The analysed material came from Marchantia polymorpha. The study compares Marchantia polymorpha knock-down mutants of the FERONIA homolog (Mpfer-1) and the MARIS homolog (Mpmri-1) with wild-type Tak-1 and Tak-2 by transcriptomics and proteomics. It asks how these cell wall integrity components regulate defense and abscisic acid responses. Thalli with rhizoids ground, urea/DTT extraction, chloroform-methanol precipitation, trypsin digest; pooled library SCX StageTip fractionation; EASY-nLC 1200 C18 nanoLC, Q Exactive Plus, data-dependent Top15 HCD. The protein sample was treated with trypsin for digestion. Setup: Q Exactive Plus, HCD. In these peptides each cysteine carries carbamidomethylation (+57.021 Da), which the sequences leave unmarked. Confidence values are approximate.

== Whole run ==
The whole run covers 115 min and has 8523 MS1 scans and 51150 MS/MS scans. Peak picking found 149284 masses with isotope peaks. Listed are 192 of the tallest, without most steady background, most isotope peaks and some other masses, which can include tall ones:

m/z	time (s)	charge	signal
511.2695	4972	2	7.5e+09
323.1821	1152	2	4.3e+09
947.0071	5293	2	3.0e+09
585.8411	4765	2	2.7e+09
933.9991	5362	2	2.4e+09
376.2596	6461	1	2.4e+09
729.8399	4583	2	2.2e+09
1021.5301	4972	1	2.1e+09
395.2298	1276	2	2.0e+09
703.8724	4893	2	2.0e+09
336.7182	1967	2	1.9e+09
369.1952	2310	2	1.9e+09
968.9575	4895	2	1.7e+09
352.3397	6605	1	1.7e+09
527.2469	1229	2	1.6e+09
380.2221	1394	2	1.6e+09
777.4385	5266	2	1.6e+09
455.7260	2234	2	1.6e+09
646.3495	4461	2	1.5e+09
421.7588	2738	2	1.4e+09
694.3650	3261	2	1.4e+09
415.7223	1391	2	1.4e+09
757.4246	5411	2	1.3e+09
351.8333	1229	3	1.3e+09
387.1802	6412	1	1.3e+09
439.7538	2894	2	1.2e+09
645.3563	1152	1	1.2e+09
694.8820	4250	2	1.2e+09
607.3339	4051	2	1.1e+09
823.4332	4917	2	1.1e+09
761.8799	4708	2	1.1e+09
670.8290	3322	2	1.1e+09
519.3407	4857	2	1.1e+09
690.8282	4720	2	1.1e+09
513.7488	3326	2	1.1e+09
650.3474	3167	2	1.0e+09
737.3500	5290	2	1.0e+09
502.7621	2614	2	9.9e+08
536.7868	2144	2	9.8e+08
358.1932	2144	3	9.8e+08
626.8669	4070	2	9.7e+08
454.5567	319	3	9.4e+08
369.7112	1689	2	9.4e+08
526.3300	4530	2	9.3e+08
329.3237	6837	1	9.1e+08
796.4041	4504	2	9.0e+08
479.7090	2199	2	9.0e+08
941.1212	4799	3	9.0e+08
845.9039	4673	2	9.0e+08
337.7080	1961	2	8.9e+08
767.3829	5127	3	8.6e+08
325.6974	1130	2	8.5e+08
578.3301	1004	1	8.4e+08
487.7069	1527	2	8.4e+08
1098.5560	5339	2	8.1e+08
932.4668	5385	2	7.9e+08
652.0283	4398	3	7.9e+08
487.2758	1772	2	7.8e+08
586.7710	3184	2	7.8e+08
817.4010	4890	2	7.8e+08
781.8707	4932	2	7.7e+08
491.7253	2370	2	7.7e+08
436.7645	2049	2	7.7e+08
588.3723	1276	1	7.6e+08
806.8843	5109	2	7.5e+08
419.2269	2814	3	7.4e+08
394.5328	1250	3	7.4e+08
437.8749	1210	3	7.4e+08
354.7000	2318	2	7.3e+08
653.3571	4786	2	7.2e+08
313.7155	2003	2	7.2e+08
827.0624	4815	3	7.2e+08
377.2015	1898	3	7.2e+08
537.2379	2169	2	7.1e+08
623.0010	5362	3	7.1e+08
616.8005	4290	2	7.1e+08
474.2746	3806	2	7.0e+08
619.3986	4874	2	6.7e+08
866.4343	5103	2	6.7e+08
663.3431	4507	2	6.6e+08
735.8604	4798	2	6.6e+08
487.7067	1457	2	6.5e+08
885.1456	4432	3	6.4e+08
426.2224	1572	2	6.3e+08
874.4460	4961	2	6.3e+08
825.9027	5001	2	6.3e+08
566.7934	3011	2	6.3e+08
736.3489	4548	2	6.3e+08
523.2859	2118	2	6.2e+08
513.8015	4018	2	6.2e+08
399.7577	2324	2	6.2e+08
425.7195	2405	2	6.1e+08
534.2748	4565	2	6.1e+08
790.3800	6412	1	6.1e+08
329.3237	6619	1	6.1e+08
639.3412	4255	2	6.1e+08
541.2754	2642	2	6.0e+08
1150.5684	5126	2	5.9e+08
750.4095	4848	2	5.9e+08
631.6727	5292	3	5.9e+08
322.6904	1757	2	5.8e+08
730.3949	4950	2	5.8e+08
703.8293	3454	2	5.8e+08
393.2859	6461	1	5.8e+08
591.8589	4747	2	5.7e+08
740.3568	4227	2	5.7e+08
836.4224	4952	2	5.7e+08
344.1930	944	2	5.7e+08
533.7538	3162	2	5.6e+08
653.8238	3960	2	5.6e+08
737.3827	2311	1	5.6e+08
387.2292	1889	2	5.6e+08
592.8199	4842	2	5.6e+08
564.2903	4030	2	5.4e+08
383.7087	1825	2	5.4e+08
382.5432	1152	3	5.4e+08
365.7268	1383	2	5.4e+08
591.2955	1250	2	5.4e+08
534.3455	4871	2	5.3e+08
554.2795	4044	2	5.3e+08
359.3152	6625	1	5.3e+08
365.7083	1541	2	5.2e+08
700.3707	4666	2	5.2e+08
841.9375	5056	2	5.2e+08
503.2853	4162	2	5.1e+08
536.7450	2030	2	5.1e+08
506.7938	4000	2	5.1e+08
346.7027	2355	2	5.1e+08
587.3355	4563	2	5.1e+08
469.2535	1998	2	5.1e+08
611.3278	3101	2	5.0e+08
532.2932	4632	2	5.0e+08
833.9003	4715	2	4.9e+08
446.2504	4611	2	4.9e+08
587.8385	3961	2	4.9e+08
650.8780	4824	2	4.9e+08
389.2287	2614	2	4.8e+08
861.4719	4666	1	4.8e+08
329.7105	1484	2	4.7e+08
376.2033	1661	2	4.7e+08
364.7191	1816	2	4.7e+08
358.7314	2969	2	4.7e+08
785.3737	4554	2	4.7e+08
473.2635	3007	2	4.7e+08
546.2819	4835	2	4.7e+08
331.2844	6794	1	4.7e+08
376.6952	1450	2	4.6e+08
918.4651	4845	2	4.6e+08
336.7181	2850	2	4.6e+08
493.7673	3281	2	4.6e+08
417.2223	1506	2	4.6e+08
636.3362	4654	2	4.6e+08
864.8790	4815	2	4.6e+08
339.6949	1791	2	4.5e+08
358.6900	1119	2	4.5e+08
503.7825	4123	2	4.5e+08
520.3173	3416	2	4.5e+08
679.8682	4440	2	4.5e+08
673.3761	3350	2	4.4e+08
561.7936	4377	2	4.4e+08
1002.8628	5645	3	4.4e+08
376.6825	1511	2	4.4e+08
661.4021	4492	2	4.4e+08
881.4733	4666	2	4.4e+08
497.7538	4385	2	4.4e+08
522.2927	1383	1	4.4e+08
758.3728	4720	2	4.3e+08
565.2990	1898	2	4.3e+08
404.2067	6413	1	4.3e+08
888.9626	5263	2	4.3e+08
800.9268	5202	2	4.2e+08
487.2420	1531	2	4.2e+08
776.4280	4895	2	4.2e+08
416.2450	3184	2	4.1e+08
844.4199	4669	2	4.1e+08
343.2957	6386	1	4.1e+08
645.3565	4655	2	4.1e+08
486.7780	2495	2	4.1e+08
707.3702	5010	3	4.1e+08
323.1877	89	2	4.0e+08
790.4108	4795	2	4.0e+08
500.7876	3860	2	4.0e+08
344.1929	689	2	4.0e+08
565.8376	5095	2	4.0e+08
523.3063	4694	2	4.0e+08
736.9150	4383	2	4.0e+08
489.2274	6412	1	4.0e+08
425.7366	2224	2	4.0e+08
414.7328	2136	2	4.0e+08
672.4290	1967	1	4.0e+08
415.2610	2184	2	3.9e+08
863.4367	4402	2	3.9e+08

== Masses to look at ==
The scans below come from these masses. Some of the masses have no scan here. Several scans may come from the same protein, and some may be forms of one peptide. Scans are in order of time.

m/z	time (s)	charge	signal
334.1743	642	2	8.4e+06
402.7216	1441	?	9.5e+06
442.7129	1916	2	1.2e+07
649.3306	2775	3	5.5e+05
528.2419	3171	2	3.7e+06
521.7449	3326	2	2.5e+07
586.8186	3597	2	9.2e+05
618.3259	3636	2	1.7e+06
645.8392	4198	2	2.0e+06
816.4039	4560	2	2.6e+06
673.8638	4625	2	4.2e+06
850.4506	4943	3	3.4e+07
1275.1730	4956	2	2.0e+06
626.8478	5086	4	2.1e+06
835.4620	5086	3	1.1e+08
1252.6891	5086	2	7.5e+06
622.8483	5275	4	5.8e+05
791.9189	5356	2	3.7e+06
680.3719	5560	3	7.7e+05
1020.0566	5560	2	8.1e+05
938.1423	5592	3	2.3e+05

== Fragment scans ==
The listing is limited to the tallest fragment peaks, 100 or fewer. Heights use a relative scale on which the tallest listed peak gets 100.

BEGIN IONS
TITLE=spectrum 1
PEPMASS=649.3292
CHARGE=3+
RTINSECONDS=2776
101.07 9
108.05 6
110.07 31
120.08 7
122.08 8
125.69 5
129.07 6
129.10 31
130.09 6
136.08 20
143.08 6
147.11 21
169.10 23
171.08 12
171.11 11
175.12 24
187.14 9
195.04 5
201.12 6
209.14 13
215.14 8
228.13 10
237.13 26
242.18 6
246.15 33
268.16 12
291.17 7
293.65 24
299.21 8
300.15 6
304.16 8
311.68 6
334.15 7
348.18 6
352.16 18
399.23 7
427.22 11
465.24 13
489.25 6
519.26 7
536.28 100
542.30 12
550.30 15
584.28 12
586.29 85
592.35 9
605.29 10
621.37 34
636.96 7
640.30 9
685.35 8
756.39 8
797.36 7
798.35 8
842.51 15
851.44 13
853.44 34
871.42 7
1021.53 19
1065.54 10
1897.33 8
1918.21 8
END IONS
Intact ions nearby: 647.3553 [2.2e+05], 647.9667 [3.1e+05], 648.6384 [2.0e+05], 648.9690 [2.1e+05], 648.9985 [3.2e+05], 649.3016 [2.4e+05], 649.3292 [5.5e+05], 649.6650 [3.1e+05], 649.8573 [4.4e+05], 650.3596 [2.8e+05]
ID: not identified

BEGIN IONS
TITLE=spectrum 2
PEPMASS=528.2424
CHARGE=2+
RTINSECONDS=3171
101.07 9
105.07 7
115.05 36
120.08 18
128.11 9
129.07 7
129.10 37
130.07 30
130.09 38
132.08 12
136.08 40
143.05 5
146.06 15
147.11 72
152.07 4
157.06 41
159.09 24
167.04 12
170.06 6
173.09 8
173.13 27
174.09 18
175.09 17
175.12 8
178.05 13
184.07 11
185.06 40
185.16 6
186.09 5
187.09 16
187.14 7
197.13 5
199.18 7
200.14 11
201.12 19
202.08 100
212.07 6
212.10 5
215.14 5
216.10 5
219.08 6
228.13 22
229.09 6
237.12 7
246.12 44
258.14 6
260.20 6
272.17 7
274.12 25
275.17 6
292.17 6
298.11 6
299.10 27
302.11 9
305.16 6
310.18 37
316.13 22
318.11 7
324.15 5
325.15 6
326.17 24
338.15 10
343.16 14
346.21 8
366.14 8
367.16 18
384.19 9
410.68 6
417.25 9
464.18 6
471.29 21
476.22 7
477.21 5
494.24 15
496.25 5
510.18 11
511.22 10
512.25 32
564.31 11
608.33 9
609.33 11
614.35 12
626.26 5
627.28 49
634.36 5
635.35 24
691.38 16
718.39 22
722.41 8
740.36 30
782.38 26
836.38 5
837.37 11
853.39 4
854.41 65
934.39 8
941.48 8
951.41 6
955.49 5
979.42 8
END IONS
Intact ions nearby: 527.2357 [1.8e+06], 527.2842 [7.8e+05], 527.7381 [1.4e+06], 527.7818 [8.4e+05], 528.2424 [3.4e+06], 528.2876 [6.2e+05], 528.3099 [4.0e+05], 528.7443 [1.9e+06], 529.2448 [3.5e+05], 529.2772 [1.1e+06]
ID: SNNLDW[Oxidation]YK
Confidence in the match: 75%
Other possibilities: something else [25%]
From: a variant or close relative of isoleucine--tRNA ligase (AXG93_4689s1280, A0A176WLX9), if the peptide is right
Peaks accounted for: y1-H2O at 129.10; y1-NH3 at 130.09; imm. Y at 136.08; y1 at 147.11; imm. W at 159.09; a2 at 174.09; b2-H2O at 184.07; b2-NH3 at 185.06; internal NL-CO at 200.14; b2 at 202.08; internal NL at 228.13; internal NN at 229.09; y2-H2O at 292.17; b3-H2O at 298.11; b3-NH3 at 299.10; y2 at 310.18; b3 at 316.13; internal DW[Oxidation] at 318.11; internal W[Oxidation]Y-CO at 338.15; internal NLD at 343.16; internal W[Oxidation]Y at 366.14; y3-H2O at 494.24; y3 at 512.25; y4 at 627.28; y5 at 740.36; y6-NH3 at 837.37; y6 at 854.41

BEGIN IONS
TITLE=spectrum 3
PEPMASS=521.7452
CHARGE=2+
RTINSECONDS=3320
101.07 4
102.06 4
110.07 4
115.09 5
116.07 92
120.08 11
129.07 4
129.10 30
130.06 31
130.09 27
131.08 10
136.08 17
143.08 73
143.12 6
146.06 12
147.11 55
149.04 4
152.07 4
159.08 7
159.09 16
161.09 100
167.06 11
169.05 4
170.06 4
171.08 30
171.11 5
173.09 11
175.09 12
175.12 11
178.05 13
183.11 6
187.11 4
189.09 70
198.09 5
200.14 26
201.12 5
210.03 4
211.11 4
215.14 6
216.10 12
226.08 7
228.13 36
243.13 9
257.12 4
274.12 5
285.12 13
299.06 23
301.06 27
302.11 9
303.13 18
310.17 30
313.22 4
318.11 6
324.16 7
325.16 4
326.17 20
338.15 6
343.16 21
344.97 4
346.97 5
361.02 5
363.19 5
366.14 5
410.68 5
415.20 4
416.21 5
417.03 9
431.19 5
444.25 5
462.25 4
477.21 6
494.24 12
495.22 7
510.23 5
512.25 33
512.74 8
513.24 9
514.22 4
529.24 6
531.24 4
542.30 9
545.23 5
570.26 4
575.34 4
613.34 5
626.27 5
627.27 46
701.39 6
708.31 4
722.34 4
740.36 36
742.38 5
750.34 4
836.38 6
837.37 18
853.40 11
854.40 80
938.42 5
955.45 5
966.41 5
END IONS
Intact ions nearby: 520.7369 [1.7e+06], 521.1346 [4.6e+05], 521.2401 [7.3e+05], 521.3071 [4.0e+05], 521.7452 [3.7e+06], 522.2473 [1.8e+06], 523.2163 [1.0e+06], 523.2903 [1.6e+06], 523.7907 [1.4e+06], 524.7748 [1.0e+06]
ID: STNLDW[Oxidation]YK
Confidence in the match: 75%
Other possibilities: something else [25%]
From: a variant or close relative of isoleucine--tRNA ligase (AXG93_4689s1280, A0A176WLX9), if the peptide is right
Peaks accounted for: y1-H2O at 129.10; y1-NH3 at 130.09; imm. Y at 136.08; y1 at 147.11; imm. W at 159.09; a2 at 161.09; b2-H2O at 171.08; b2 at 189.09; internal TN-H2O at 198.09; internal NL-CO at 200.14; internal TN at 216.10; internal NL at 228.13; b3-H2O at 285.12; b3 at 303.13; y2 at 310.17; internal DW[Oxidation] at 318.11; internal W[Oxidation]Y-CO at 338.15; internal NLD at 343.16; internal W[Oxidation]Y at 366.14; b4 at 416.21; internal LDW[Oxidation] at 431.19; y3-H2O at 494.24; y3-NH3 at 495.22; y3 at 512.25; precursor-H2O++ at 512.74; precursor-H2O++ isotope at 513.24; b5 at 531.24; internal NLDW[Oxidation] at 545.23; y4 at 627.27; y5 at 740.36; y6-NH3 at 837.37; y6 at 854.40; y7-NH3 at 938.42; y7 at 955.45

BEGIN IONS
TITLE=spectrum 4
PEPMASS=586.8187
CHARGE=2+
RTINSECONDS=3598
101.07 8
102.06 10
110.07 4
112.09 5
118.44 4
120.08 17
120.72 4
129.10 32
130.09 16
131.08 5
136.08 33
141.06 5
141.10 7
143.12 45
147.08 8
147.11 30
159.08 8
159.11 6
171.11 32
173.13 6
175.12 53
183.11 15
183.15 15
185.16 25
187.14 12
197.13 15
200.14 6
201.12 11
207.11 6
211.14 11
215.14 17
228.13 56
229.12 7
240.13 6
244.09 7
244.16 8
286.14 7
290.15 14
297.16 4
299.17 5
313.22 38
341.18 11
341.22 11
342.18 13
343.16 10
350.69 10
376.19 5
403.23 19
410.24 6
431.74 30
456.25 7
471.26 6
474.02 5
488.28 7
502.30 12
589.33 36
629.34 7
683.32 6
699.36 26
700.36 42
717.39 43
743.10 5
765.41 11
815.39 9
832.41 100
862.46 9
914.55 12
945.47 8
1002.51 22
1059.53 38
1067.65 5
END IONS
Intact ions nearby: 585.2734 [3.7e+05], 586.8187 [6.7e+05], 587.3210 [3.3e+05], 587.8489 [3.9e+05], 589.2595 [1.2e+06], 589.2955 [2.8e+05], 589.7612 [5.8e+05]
ID: LGGIDQSVIDR
Confidence in the match: 99%
From: a variant or close relative of isoleucine--tRNA ligase (AXG93_4689s1280, A0A176WLX9)
Peaks accounted for: imm. Q at 101.07; imm. R-NH3 at 112.09; a2 at 143.12; b2 at 171.11; y1 at 175.12; a3 at 200.14; internal ID-CO at 201.12; b3 at 228.13; internal ID at 229.12; internal DQ at 244.09; internal GID at 286.14; y2 at 290.15; a4 at 313.22; b4 at 341.22; internal GGID at 343.16; y6-NH3++ at 350.69; y3 at 403.23; b5 at 456.25; y4 at 502.30; y5 at 589.33; y6-NH3 at 700.36; y6 at 717.39; y7-NH3 at 815.39; y7 at 832.41; y9 at 1002.51; y10 at 1059.53

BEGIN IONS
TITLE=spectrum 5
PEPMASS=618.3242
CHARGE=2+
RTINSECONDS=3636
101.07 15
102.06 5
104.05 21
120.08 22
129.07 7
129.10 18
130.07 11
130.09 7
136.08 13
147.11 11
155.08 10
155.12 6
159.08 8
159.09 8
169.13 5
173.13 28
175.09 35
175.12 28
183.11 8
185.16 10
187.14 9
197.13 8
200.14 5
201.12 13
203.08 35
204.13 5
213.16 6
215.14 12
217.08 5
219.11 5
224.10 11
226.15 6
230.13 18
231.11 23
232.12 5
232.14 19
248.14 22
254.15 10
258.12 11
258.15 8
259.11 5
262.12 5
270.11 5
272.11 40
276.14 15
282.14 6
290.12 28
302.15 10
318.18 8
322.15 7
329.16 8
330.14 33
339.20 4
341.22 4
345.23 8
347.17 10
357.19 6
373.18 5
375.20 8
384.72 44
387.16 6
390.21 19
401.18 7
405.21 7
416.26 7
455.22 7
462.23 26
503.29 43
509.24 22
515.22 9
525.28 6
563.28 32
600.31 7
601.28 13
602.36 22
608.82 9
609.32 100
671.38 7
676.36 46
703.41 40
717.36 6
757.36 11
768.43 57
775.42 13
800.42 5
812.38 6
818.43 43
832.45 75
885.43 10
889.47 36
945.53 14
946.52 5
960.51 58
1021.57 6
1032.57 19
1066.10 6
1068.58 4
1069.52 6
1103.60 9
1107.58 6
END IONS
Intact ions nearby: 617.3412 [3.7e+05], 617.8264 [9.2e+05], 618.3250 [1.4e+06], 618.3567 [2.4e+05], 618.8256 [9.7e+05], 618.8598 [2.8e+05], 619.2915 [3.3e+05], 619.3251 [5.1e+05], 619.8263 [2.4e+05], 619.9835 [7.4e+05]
ID: QFAADTVSAIGR
Confidence in the match: 99%
From: OVATE domain-containing protein (AXG93_333s1090, A0A176VRN0)
Peaks accounted for: a1 at 101.07; imm. F at 120.08; y1 at 175.12; y2 at 232.14; a2 at 248.14; b2-H2O at 258.12; internal VSA at 258.15; b2-NH3 at 259.11; b2 at 276.14; b3-H2O at 329.16; b3-NH3 at 330.14; y3 at 345.23; b3 at 347.17; b4-NH3 at 401.18; y4 at 416.26; y5 at 503.29; b5-H2O at 515.22; y6 at 602.36; precursor-H2O++ at 609.32; y7 at 703.41; y8-H2O at 800.42; y8 at 818.43; y9 at 889.47; y10 at 960.51; y11 at 1107.58

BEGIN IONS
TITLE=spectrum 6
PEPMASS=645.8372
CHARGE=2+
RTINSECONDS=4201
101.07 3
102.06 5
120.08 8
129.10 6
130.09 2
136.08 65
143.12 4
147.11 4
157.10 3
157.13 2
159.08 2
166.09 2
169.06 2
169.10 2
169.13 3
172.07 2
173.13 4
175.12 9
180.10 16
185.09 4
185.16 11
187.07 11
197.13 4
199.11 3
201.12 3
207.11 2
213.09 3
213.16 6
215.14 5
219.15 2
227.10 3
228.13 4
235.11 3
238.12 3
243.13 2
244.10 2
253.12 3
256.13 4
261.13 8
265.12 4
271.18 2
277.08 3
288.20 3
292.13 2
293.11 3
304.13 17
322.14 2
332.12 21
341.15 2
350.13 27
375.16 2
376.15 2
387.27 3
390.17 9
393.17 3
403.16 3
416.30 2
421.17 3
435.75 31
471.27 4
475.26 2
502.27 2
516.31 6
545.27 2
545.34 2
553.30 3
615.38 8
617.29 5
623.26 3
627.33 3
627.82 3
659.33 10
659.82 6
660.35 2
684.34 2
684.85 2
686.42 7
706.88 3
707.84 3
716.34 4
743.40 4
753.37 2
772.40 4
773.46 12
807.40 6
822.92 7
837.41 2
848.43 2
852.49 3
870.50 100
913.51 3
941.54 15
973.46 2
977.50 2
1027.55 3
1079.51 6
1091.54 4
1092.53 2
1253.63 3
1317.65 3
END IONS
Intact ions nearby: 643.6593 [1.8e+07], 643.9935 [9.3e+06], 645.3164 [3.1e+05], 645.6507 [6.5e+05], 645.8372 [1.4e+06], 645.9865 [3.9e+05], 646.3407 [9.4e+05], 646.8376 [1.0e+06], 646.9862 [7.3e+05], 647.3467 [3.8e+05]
ID: EGYAPSAVEVLR
Confidence in the match: 99%
From: MHD1 domain-containing protein (AXG93_2997s1100, A0A176VSY2)
Peaks accounted for: a1 at 102.06; imm. Y at 136.08; internal PS-CO at 157.10; a2 at 159.08; b2-H2O at 169.06; internal AP at 169.10; y1 at 175.12; internal PS at 185.09; internal VL-CO at 185.16; b2 at 187.07; internal YA-CO at 207.11; internal VL at 213.16; internal YA at 235.11; internal APS-H2O at 238.12; internal APS at 256.13; y2-NH3 at 271.18; y2 at 288.20; internal GYA at 292.13; a3 at 322.14; b3-H2O at 332.12; b3 at 350.13; y3 at 387.27; a4 at 393.17; b4-H2O at 403.16; b4 at 421.17; y8++ at 435.75; y9++ at 471.27; y4 at 516.31; y5 at 615.38; y6 at 686.42; y7 at 773.46; y8-H2O at 852.49; y8 at 870.50; y9 at 941.54

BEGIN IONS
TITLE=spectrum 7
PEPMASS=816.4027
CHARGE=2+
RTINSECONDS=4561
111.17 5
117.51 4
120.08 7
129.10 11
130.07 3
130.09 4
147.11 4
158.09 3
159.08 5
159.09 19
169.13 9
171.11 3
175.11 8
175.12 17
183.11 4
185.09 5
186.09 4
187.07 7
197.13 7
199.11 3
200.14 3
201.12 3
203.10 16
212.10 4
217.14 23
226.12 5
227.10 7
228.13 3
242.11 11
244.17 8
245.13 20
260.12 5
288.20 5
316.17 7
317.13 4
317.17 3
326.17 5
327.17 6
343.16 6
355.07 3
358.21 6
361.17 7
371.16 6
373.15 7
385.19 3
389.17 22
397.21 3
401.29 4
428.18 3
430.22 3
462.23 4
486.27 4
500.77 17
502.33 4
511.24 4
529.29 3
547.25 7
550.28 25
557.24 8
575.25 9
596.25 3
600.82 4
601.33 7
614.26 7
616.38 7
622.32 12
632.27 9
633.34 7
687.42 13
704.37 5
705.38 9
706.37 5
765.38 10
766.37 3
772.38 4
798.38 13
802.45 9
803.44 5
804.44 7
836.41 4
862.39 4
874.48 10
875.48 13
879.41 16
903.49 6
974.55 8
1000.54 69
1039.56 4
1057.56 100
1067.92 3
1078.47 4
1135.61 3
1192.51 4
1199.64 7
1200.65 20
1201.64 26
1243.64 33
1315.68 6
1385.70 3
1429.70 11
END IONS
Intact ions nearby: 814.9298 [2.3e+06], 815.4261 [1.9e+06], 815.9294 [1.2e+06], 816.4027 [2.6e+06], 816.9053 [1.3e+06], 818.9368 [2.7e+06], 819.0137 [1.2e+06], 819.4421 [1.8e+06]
ID: TTGEWGPTDANTILR
Confidence in the match: 99%
From: MHD1 domain-containing protein (AXG93_2997s1100, A0A176VSY2)
Peaks accounted for: y1-NH3 at 158.09; internal TG at 159.08; imm. W at 159.09; internal PT-CO at 171.11; a2 at 175.11; y1 at 175.12; b2-H2O at 185.09; internal AN at 186.09; internal GE at 187.07; internal PT at 199.11; b2 at 203.10; b3-H2O at 242.11; b3 at 260.12; y2 at 288.20; a4 at 361.17; b4-H2O at 371.16; internal GEW at 373.15; b4 at 389.17; y3 at 401.29; y9++ at 500.77; y4 at 502.33; y10++ at 529.29; a5 at 547.25; b5-H2O at 557.24; b5 at 575.25; b6-H2O at 614.26; y5 at 616.38; y11++ at 622.32; b6 at 632.27; y6 at 687.42; y7 at 802.45; y8 at 903.49; y9 at 1000.54; y10-H2O at 1039.56; y10 at 1057.56; y11 at 1243.64; y13 at 1429.70

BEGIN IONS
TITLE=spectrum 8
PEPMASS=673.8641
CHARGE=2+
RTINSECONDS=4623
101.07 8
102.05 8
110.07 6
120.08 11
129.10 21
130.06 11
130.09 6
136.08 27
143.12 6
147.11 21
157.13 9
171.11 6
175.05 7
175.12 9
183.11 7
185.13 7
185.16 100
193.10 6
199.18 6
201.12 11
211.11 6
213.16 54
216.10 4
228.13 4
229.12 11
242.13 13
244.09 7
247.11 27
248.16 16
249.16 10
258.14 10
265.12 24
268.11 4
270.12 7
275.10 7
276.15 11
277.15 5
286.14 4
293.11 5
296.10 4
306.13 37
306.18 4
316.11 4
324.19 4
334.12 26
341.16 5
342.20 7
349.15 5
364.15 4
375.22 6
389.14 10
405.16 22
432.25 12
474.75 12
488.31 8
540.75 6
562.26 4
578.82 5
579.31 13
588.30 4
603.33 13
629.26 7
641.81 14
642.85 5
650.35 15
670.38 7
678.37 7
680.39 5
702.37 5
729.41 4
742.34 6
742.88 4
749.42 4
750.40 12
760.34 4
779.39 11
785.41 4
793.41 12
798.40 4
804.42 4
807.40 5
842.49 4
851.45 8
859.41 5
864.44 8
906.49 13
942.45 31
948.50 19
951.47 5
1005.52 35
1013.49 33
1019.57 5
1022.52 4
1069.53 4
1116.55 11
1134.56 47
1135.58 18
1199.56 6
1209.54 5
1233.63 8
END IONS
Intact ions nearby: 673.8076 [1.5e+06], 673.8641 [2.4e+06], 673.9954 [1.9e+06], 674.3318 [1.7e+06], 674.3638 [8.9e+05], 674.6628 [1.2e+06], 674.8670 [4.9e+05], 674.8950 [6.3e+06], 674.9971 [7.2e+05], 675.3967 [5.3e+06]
ID: IVEGPTFDLVEK
Confidence in the match: 99%
From: 7,8-dihydroneopterin aldolase (AXG93_4831s1200, A0A176W8E7)
Peaks accounted for: imm. E at 102.05; imm. F at 120.08; y1-H2O at 129.10; y1-NH3 at 130.09; y1 at 147.11; a2 at 185.16; b2 at 213.16; y2-H2O at 258.14; y2 at 276.15; internal VEG at 286.14; b3-H2O at 324.19; b3 at 342.20; internal TFD at 364.15; y3 at 375.22; y8++ at 474.75; y4 at 488.31; b6-H2O at 579.31; y5 at 603.33; y6 at 750.40; y7 at 851.45; b8 at 859.41; y8 at 948.50; y9 at 1005.52; y10-H2O at 1116.55; y10 at 1134.56; y11 at 1233.63

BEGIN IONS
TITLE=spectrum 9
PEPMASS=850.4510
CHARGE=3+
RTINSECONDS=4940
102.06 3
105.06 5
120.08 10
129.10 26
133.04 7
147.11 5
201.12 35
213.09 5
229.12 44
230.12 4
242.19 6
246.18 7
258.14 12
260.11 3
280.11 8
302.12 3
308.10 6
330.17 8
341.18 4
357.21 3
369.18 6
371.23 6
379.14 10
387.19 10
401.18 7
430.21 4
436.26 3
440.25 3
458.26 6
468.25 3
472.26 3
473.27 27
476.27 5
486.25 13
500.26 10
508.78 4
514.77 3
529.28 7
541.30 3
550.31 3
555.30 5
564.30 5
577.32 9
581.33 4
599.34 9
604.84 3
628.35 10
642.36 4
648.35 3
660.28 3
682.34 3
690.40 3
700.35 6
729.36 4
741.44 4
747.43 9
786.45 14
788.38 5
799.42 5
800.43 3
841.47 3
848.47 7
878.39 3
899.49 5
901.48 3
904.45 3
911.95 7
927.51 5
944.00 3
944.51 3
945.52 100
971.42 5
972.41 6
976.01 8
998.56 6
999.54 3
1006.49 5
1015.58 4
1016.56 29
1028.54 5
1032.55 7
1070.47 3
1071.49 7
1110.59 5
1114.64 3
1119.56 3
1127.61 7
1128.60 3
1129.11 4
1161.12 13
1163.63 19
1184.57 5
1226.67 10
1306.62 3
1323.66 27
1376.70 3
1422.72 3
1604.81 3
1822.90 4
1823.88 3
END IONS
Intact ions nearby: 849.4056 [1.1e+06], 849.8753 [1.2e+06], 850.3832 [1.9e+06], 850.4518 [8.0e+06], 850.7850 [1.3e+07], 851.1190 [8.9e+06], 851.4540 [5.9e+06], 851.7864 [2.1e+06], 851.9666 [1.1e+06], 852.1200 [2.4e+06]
ID: VETGVIKPGM[Oxidation]VVCFAPTGLTTEVK
Confidence in the match: 99%
From: a variant or close relative of isoleucine--tRNA ligase (AXG93_4689s1280, A0A176WLX9)
Peaks accounted for: imm. E at 102.06; imm. F at 120.08; y1-H2O at 129.10; imm. C(cam) at 133.04; y1 at 147.11; a2 at 201.12; b2 at 229.12; internal IK at 242.19; y2 at 246.18; internal TGV at 258.14; internal VC at 260.11; internal CF-CO at 280.11; internal PGM[Oxidation] at 302.12; internal CF at 308.10; b3 at 330.17; y3-H2O at 357.21; b4-H2O at 369.18; internal TGVI at 371.23; internal CFA at 379.14; b4 at 387.19; internal PGM[Oxidation]V at 401.18; internal KPGM[Oxidation] at 430.21; y4-H2O at 458.26; b5-H2O at 468.25; y9++ at 473.27; y4 at 476.27; b5 at 486.25; internal PGM[Oxidation]VV at 500.26; y10++ at 508.78; b10++ at 514.77; b11-H2O++ at 555.30; b11++ at 564.30; y5 at 577.32; b6-H2O at 581.33; b6 at 599.34; b12-H2O++ at 604.84; internal PGM[Oxidation]VVC at 660.28; y6 at 690.40; y7 at 747.43; y8 at 848.47; y17++ at 911.95; y9-H2O at 927.51; y18-CH4SO++ at 944.00; y9 at 945.52; y18++ at 976.01; y10-H2O at 998.56; y10-NH3 at 999.54; y10 at 1016.56; b10 at 1028.54; y19++ at 1032.55; y21++ at 1110.59; b11 at 1127.61; y22-CH4SO++ at 1129.11; y22++ at 1161.12; y11 at 1163.63; b12 at 1226.67; y12 at 1323.66; y13 at 1422.72; b15 at 1604.81; y17 at 1822.90

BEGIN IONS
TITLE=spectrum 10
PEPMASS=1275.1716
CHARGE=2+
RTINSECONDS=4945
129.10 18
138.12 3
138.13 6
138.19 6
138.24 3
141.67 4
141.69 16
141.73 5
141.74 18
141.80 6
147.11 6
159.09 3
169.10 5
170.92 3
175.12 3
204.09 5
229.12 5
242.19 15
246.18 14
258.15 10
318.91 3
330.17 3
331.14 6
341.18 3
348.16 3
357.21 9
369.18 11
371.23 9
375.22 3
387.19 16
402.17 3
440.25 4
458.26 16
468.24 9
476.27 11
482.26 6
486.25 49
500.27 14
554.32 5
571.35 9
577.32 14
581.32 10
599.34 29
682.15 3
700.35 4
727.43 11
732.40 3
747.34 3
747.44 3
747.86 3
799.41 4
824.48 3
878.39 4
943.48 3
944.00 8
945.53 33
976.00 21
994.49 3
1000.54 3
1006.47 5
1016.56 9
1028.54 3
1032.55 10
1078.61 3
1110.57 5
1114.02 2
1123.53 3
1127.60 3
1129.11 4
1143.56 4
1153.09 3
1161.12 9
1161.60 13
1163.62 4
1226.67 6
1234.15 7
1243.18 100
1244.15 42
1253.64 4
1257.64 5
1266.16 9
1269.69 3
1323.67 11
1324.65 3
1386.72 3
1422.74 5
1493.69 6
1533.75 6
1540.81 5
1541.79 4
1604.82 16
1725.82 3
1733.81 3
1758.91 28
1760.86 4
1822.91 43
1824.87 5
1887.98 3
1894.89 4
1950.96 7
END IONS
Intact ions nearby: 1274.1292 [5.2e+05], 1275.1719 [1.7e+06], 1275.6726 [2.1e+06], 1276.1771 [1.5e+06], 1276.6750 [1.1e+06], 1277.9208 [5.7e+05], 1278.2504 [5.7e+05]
Same neutral mass as scan 9, in a different charge state and at about the same time. Shared peaks include scan 9's y11, y12, y13, y17, y18++, y19++, y21++ and y22++.
ID: VETGVIKPGM[Oxidation]VVCFAPTGLTTEVK
Confidence in the match: 99%
From: a variant or close relative of isoleucine--tRNA ligase (AXG93_4689s1280, A0A176WLX9)
Peaks accounted for: y1-H2O at 129.10; y1 at 147.11; internal AP at 169.10; b2 at 229.12; internal IK at 242.19; y2 at 246.18; internal TGV at 258.15; b3 at 330.17; y3-H2O at 357.21; b4-H2O at 369.18; internal TGVI at 371.23; y3 at 375.22; b4 at 387.19; y4-H2O at 458.26; b5-H2O at 468.24; y4 at 476.27; b5 at 486.25; y5 at 577.32; b6-H2O at 581.32; b6 at 599.34; b7 at 727.43; b8 at 824.48; y9 at 945.53; y18++ at 976.00; y10 at 1016.56; b10 at 1028.54; y19++ at 1032.55; y21++ at 1110.57; b11 at 1127.60; b22-H2O++ at 1143.56; y22++ at 1161.12; y11 at 1163.62; b12 at 1226.67; precursor-CH4SO++ at 1243.18; precursor-H2O++ at 1266.16; y12 at 1323.67; b13 at 1386.72; y13 at 1422.74; b14 at 1533.75; b15-CH4SO at 1540.81; b15 at 1604.82; y17-CH4SO at 1758.91; y17 at 1822.91

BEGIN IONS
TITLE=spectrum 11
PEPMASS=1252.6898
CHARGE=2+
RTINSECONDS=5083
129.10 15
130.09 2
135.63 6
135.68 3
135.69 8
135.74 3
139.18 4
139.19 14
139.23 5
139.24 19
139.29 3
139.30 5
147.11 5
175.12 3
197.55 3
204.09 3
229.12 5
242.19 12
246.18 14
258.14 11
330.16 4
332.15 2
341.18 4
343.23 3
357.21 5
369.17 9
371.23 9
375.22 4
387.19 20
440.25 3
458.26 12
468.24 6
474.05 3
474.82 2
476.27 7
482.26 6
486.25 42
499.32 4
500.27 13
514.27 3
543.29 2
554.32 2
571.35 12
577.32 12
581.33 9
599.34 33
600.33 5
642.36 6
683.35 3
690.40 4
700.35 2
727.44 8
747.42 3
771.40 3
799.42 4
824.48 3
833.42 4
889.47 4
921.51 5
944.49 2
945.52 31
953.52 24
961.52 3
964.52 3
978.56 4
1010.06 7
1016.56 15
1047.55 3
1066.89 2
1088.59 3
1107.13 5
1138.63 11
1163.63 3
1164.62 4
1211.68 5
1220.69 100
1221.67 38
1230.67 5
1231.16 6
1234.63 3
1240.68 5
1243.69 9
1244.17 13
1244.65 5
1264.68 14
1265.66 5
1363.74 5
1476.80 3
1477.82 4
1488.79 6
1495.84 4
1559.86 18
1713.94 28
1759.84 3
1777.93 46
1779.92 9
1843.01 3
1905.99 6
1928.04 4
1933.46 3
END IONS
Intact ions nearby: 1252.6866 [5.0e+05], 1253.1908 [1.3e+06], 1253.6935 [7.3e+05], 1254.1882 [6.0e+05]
ID: VETGVIKPGM[Oxidation]LVTFAPTGLTTEVK
Confidence in the match: 99%
From: a variant or close relative of isoleucine--tRNA ligase (AXG93_4689s1280, A0A176WLX9)
Peaks accounted for: y1-H2O at 129.10; y1-NH3 at 130.09; y1 at 147.11; b2 at 229.12; internal IK at 242.19; y2 at 246.18; internal TGV at 258.14; b3 at 330.16; internal TTE at 332.15; y3-H2O at 357.21; b4-H2O at 369.17; internal TGVI at 371.23; y3 at 375.22; b4 at 387.19; y4-H2O at 458.26; b5-H2O at 468.24; y4 at 476.27; b5 at 486.25; internal PGM[Oxidation]LV at 514.27; y5 at 577.32; b6-H2O at 581.33; b6 at 599.34; y6 at 690.40; b7 at 727.44; y7 at 747.42; b8 at 824.48; y17++ at 889.47; y18-CH4SO++ at 921.51; y9 at 945.52; y18++ at 953.52; b19++ at 964.52; y19++ at 1010.06; y10 at 1016.56; y22++ at 1138.63; y11 at 1163.63; precursor-CH4SO++ at 1220.69; b12 at 1240.68; precursor-H2O++ at 1243.69; precursor-NH3++ at 1244.17; y12 at 1264.68; y13 at 1363.74; b14 at 1488.79; b15 at 1559.86; y17-CH4SO at 1713.94; y17 at 1777.93; b19 at 1928.04

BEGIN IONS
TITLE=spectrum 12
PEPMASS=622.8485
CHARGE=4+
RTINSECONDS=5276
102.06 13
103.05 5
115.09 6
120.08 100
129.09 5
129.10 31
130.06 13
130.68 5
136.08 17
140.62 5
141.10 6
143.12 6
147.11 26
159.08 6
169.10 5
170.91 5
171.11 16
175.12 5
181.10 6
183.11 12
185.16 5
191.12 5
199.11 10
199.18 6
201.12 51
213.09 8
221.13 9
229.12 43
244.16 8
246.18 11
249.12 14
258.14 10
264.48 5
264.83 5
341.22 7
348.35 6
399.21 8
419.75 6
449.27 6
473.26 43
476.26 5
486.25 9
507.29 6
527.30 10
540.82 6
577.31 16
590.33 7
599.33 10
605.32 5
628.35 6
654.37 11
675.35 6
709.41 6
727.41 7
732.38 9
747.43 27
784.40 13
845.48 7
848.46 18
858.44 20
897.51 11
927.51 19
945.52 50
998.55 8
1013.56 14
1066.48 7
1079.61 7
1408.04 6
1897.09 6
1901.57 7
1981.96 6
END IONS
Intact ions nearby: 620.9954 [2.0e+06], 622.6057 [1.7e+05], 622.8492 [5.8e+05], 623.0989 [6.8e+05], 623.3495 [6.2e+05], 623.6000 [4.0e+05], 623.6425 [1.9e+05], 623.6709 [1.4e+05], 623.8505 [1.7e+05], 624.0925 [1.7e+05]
Relative to scan 11, the neutral mass is about 16.00 Da lighter. The peaks in common include scan 11's b5, b6, y1, y2, y4, y5, y7 and y9.
ID: VETGVIKPGMLVTFAPTGLTTEVK
Confidence in the match: 90%
From: a variant or close relative of isoleucine--tRNA ligase (AXG93_4689s1280, A0A176WLX9)
Peaks accounted for: imm. E at 102.06; imm. F at 120.08; y1-H2O at 129.10; internal AP-CO at 141.10; internal GL-CO at 143.12; y1 at 147.11; internal TG at 159.08; internal AP at 169.10; internal GL at 171.11; internal PT-H2O at 181.10; internal PT at 199.11; a2 at 201.12; internal TF-CO at 221.13; b2 at 229.12; y2 at 246.18; internal TF at 249.12; internal TGV at 258.14; y9++ at 473.26; y4 at 476.26; b5 at 486.25; y5 at 577.31; b6 at 599.33; b13-H2O++ at 654.37; b7-H2O at 709.41; y7 at 747.43; y8 at 848.46; y9-H2O at 927.51; y9 at 945.52; y10-H2O at 998.55

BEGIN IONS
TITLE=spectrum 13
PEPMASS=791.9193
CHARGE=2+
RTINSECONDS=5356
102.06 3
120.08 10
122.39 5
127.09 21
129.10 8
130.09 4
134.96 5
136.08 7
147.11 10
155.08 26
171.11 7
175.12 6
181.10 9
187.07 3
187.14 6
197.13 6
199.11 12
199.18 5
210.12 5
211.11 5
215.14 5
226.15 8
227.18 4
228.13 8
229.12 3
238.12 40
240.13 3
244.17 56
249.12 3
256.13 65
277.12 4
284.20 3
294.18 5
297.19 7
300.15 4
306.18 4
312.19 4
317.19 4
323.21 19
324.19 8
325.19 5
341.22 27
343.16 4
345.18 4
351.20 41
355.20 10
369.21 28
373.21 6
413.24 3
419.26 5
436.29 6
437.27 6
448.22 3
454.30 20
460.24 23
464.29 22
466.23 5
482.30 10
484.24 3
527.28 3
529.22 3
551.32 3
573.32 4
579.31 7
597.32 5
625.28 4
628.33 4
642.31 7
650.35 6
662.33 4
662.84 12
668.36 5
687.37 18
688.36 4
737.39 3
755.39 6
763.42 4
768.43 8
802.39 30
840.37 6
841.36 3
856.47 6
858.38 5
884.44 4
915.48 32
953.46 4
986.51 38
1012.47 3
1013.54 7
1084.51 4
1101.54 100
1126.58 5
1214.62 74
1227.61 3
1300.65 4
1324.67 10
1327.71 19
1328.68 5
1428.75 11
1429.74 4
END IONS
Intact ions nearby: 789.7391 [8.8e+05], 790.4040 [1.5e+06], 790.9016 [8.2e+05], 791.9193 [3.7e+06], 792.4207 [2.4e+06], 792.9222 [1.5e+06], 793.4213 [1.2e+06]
ID: GPTLLDALDNISEPK
Confidence in the match: 99%
From: a variant or close relative of isoleucine--tRNA ligase (AXG93_4689s1280, A0A176WLX9)
Peaks accounted for: imm. E at 102.06; a2 at 127.09; y1-H2O at 129.10; y1-NH3 at 130.09; y1 at 147.11; b2 at 155.08; internal PT-CO at 171.11; internal PT-H2O at 181.10; internal DA at 187.07; internal TL-CO at 187.14; internal TL-H2O at 197.13; internal PT at 199.11; internal LL-CO at 199.18; internal TL at 215.14; y2-H2O at 226.15; internal LL at 227.18; a3 at 228.13; internal LD at 229.12; b3-H2O at 238.12; y2 at 244.17; b3 at 256.13; internal PTL-H2O at 294.18; internal LDA at 300.15; internal PTL at 312.19; a4 at 341.22; internal LDN at 343.16; b4-H2O at 351.20; y3-H2O at 355.20; b4 at 369.21; y3 at 373.21; internal LLDA at 413.24; a5 at 454.30; y4 at 460.24; b5-H2O at 464.29; b5 at 482.30; y5 at 573.32; b6-H2O at 579.31; b6 at 597.32; b7-H2O at 650.35; b7 at 668.36; y6 at 687.37; y7 at 802.39; y8 at 915.48; y9 at 986.51; y10-NH3 at 1084.51; y10 at 1101.54; y11 at 1214.62; y12 at 1327.71; y13 at 1428.75

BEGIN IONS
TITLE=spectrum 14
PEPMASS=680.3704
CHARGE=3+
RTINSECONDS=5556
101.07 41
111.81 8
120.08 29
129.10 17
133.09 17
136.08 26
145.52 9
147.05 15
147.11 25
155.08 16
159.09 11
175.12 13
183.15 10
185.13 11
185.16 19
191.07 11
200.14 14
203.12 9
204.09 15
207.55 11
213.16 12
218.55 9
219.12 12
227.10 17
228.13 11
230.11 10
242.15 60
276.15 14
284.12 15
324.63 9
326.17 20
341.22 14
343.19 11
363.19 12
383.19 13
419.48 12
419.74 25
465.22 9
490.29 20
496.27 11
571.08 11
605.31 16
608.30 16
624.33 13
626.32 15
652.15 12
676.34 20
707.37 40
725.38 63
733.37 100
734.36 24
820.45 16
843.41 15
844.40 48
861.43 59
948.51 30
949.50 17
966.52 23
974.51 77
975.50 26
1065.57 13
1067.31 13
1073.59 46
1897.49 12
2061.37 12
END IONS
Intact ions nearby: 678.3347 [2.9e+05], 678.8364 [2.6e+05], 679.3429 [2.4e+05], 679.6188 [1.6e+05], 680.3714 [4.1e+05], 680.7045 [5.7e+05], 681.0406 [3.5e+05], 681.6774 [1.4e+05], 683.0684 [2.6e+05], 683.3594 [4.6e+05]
ID: QTIGPEVLQVLQGADTLEK
Confidence in the match: 99%
From: MHD1 domain-containing protein (AXG93_2997s1100, A0A176VSY2)
Peaks accounted for: a1 at 101.07; y1-H2O at 129.10; y1 at 147.11; internal GP at 155.08; internal VL-CO at 185.16; internal QV-CO at 200.14; internal VL at 213.16; internal PE at 227.10; internal QV at 228.13; b2 at 230.11; internal LQ at 242.15; y2 at 276.15; b3-NH3 at 326.17; internal VLQ at 341.22; b4-NH3 at 383.19; y4 at 490.29; y5 at 605.31; b6-H2O at 608.30; b6 at 626.32; y6 at 676.34; b7-H2O at 707.37; b7 at 725.38; y7 at 733.37; y15++ at 820.45; y8-H2O at 843.41; y8-NH3 at 844.40; y8 at 861.43; b9-H2O at 948.51; b9-NH3 at 949.50; b9 at 966.52; y9 at 974.51; y10 at 1073.59

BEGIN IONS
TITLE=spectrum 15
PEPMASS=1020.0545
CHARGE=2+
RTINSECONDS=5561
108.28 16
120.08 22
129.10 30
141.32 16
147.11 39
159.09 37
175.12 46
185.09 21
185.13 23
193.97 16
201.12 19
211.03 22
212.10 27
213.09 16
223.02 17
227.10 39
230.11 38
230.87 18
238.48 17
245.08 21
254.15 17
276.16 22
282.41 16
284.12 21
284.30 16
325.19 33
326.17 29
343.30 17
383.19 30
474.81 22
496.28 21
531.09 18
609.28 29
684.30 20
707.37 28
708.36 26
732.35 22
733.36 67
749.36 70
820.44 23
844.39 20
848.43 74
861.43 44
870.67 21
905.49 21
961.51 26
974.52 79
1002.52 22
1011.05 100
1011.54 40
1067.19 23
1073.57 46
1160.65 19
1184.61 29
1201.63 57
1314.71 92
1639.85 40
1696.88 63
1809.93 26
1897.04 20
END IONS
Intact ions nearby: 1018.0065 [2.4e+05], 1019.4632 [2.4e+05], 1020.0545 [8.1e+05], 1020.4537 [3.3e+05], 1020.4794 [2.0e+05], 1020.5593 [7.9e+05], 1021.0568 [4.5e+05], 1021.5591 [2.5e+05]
The same neutral mass as scan 14, at another charge and at about the same time. The peaks in common include that scan's b2, y1, y2, y7, y8, y9, y10 and y15++.
ID: QTIGPEVLQVLQGADTLEK
Confidence in the match: 99%
From: MHD1 domain-containing protein (AXG93_2997s1100, A0A176VSY2)
Peaks accounted for: y1-H2O at 129.10; y1 at 147.11; b2-H2O at 212.10; b2-NH3 at 213.09; internal PE at 227.10; b2 at 230.11; y2 at 276.16; internal GPE at 284.12; b3-H2O at 325.19; b3-NH3 at 326.17; b4-NH3 at 383.19; b6-NH3 at 609.28; b7-H2O at 707.37; b7-NH3 at 708.36; y7 at 733.36; y15++ at 820.44; y8-NH3 at 844.39; y8 at 861.43; y17++ at 905.49; y9 at 974.52; precursor-H2O++ at 1011.05; precursor-NH3++ at 1011.54; y10 at 1073.57; b11-H2O at 1160.65; y11-NH3 at 1184.61; y11 at 1201.63; y12 at 1314.71; y15 at 1639.85; y16 at 1696.88

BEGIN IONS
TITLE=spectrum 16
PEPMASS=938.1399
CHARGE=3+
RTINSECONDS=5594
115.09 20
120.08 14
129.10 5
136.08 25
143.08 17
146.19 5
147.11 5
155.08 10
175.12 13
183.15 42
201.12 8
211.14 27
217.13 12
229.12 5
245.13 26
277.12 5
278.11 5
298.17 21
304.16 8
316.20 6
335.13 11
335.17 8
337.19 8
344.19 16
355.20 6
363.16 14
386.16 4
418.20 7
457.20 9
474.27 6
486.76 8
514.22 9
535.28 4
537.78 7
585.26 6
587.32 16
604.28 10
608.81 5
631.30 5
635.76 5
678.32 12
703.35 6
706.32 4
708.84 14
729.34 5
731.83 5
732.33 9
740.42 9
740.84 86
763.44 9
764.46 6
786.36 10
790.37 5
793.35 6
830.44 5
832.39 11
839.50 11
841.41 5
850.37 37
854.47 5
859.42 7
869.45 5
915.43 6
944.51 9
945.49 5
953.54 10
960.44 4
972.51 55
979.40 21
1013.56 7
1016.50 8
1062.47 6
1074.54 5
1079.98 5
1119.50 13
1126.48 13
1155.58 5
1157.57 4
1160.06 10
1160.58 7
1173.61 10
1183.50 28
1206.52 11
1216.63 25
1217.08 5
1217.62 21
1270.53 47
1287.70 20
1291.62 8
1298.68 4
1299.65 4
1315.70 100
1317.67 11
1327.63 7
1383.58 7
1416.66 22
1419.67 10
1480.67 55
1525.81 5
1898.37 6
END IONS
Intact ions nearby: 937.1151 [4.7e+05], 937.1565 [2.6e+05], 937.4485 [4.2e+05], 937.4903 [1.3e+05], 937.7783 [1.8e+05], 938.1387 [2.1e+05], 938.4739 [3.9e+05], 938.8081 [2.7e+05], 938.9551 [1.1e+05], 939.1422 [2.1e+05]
ID: KVGYNADKIPFVPISGFEGDNM[Oxidation]IER
Confidence in the match: 90%
From: a variant or close relative of isoleucine--tRNA ligase (AXG93_4689s1280, A0A176WLX9)
Peaks accounted for: imm. F at 120.08; imm. Y at 136.08; y1 at 175.12; internal IS at 201.12; b2-NH3 at 211.14; internal PF-CO at 217.13; internal PF at 245.13; internal FE at 277.12; internal YN at 278.11; internal PIS at 298.17; y2 at 304.16; internal GYN at 335.13; internal PFV at 344.19; internal PISG at 355.20; b9-NH3++ at 486.76; b10-NH3++ at 535.28; b11-NH3++ at 608.81; internal PISGFE at 631.30; y11++ at 635.76; y5 at 678.32; y13-CH4SO++ at 708.84; y6-CH4SO at 729.34; y13-H2O++ at 731.83; y13-NH3++ at 732.33; y13++ at 740.84; y7-CH4SO at 786.36; y14++ at 790.37; y6 at 793.35; y7 at 850.37; b8-NH3 at 859.42; b9-NH3 at 972.51; y8 at 979.40; y9-CH4SO at 1062.47; y10-CH4SO at 1119.50; y9 at 1126.48; y10 at 1183.50; y11-CH4SO at 1206.52; b11-NH3 at 1216.63; y11 at 1270.53; b12-NH3 at 1315.70; y13-CH4SO at 1416.66; y13 at 1480.67

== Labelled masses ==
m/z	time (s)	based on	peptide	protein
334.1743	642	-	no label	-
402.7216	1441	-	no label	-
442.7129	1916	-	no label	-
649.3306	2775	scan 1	no label	-
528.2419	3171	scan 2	SNNLDW[Oxidation]YK (uncertain)	a variant or close relative of isoleucine--tRNA ligase (A0A176WLX9), if the peptide is right
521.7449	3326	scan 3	STNLDW[Oxidation]YK (uncertain)	a variant or close relative of isoleucine--tRNA ligase (A0A176WLX9), if the peptide is right
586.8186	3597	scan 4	LGGIDQSVIDR	a variant or close relative of isoleucine--tRNA ligase (A0A176WLX9)
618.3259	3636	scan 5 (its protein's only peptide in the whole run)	QFAADTVSAIGR	OVATE domain-containing protein (A0A176VRN0) (rests on one peptide)
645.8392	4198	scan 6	EGYAPSAVEVLR	MHD1 domain-containing protein (A0A176VSY2)
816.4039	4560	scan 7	TTGEWGPTDANTILR	MHD1 domain-containing protein (A0A176VSY2)
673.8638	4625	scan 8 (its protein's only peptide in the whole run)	IVEGPTFDLVEK	7,8-dihydroneopterin aldolase (A0A176W8E7) (rests on one peptide)
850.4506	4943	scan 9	VETGVIKPGM[Oxidation]VVCFAPTGLTTEVK	a variant or close relative of isoleucine--tRNA ligase (A0A176WLX9)
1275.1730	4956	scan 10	VETGVIKPGM[Oxidation]VVCFAPTGLTTEVK	a variant or close relative of isoleucine--tRNA ligase (A0A176WLX9)
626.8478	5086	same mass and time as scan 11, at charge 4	VETGVIKPGM[Oxidation]LVTFAPTGLTTEVK	a variant or close relative of isoleucine--tRNA ligase (A0A176WLX9)
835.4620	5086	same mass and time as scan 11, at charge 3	VETGVIKPGM[Oxidation]LVTFAPTGLTTEVK	a variant or close relative of isoleucine--tRNA ligase (A0A176WLX9)
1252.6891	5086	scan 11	VETGVIKPGM[Oxidation]LVTFAPTGLTTEVK	a variant or close relative of isoleucine--tRNA ligase (A0A176WLX9)
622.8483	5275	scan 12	VETGVIKPGMLVTFAPTGLTTEVK	a variant or close relative of isoleucine--tRNA ligase (A0A176WLX9)
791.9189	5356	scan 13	GPTLLDALDNISEPK	a variant or close relative of isoleucine--tRNA ligase (A0A176WLX9)
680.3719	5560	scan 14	QTIGPEVLQVLQGADTLEK	MHD1 domain-containing protein (A0A176VSY2)
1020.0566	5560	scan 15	QTIGPEVLQVLQGADTLEK	MHD1 domain-containing protein (A0A176VSY2)
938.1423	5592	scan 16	KVGYNADKIPFVPISGFEGDNM[Oxidation]IER	a variant or close relative of isoleucine--tRNA ligase (A0A176WLX9)

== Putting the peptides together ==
- Scans 4, 9, 10, 11, 12, 13 and 16: 5 peptides of isoleucine--tRNA ligase (AXG93_4689s1280, A0A176WLX9) or of its close relatives. Scans 2 and 3 may belong here too.
- Scans 6, 7, 14 and 15: 3 peptides of MHD1 domain-containing protein (AXG93_2997s1100, A0A176VSY2). These scans cover residues 500-518, 586-597 and 921-935 of its 963 residues.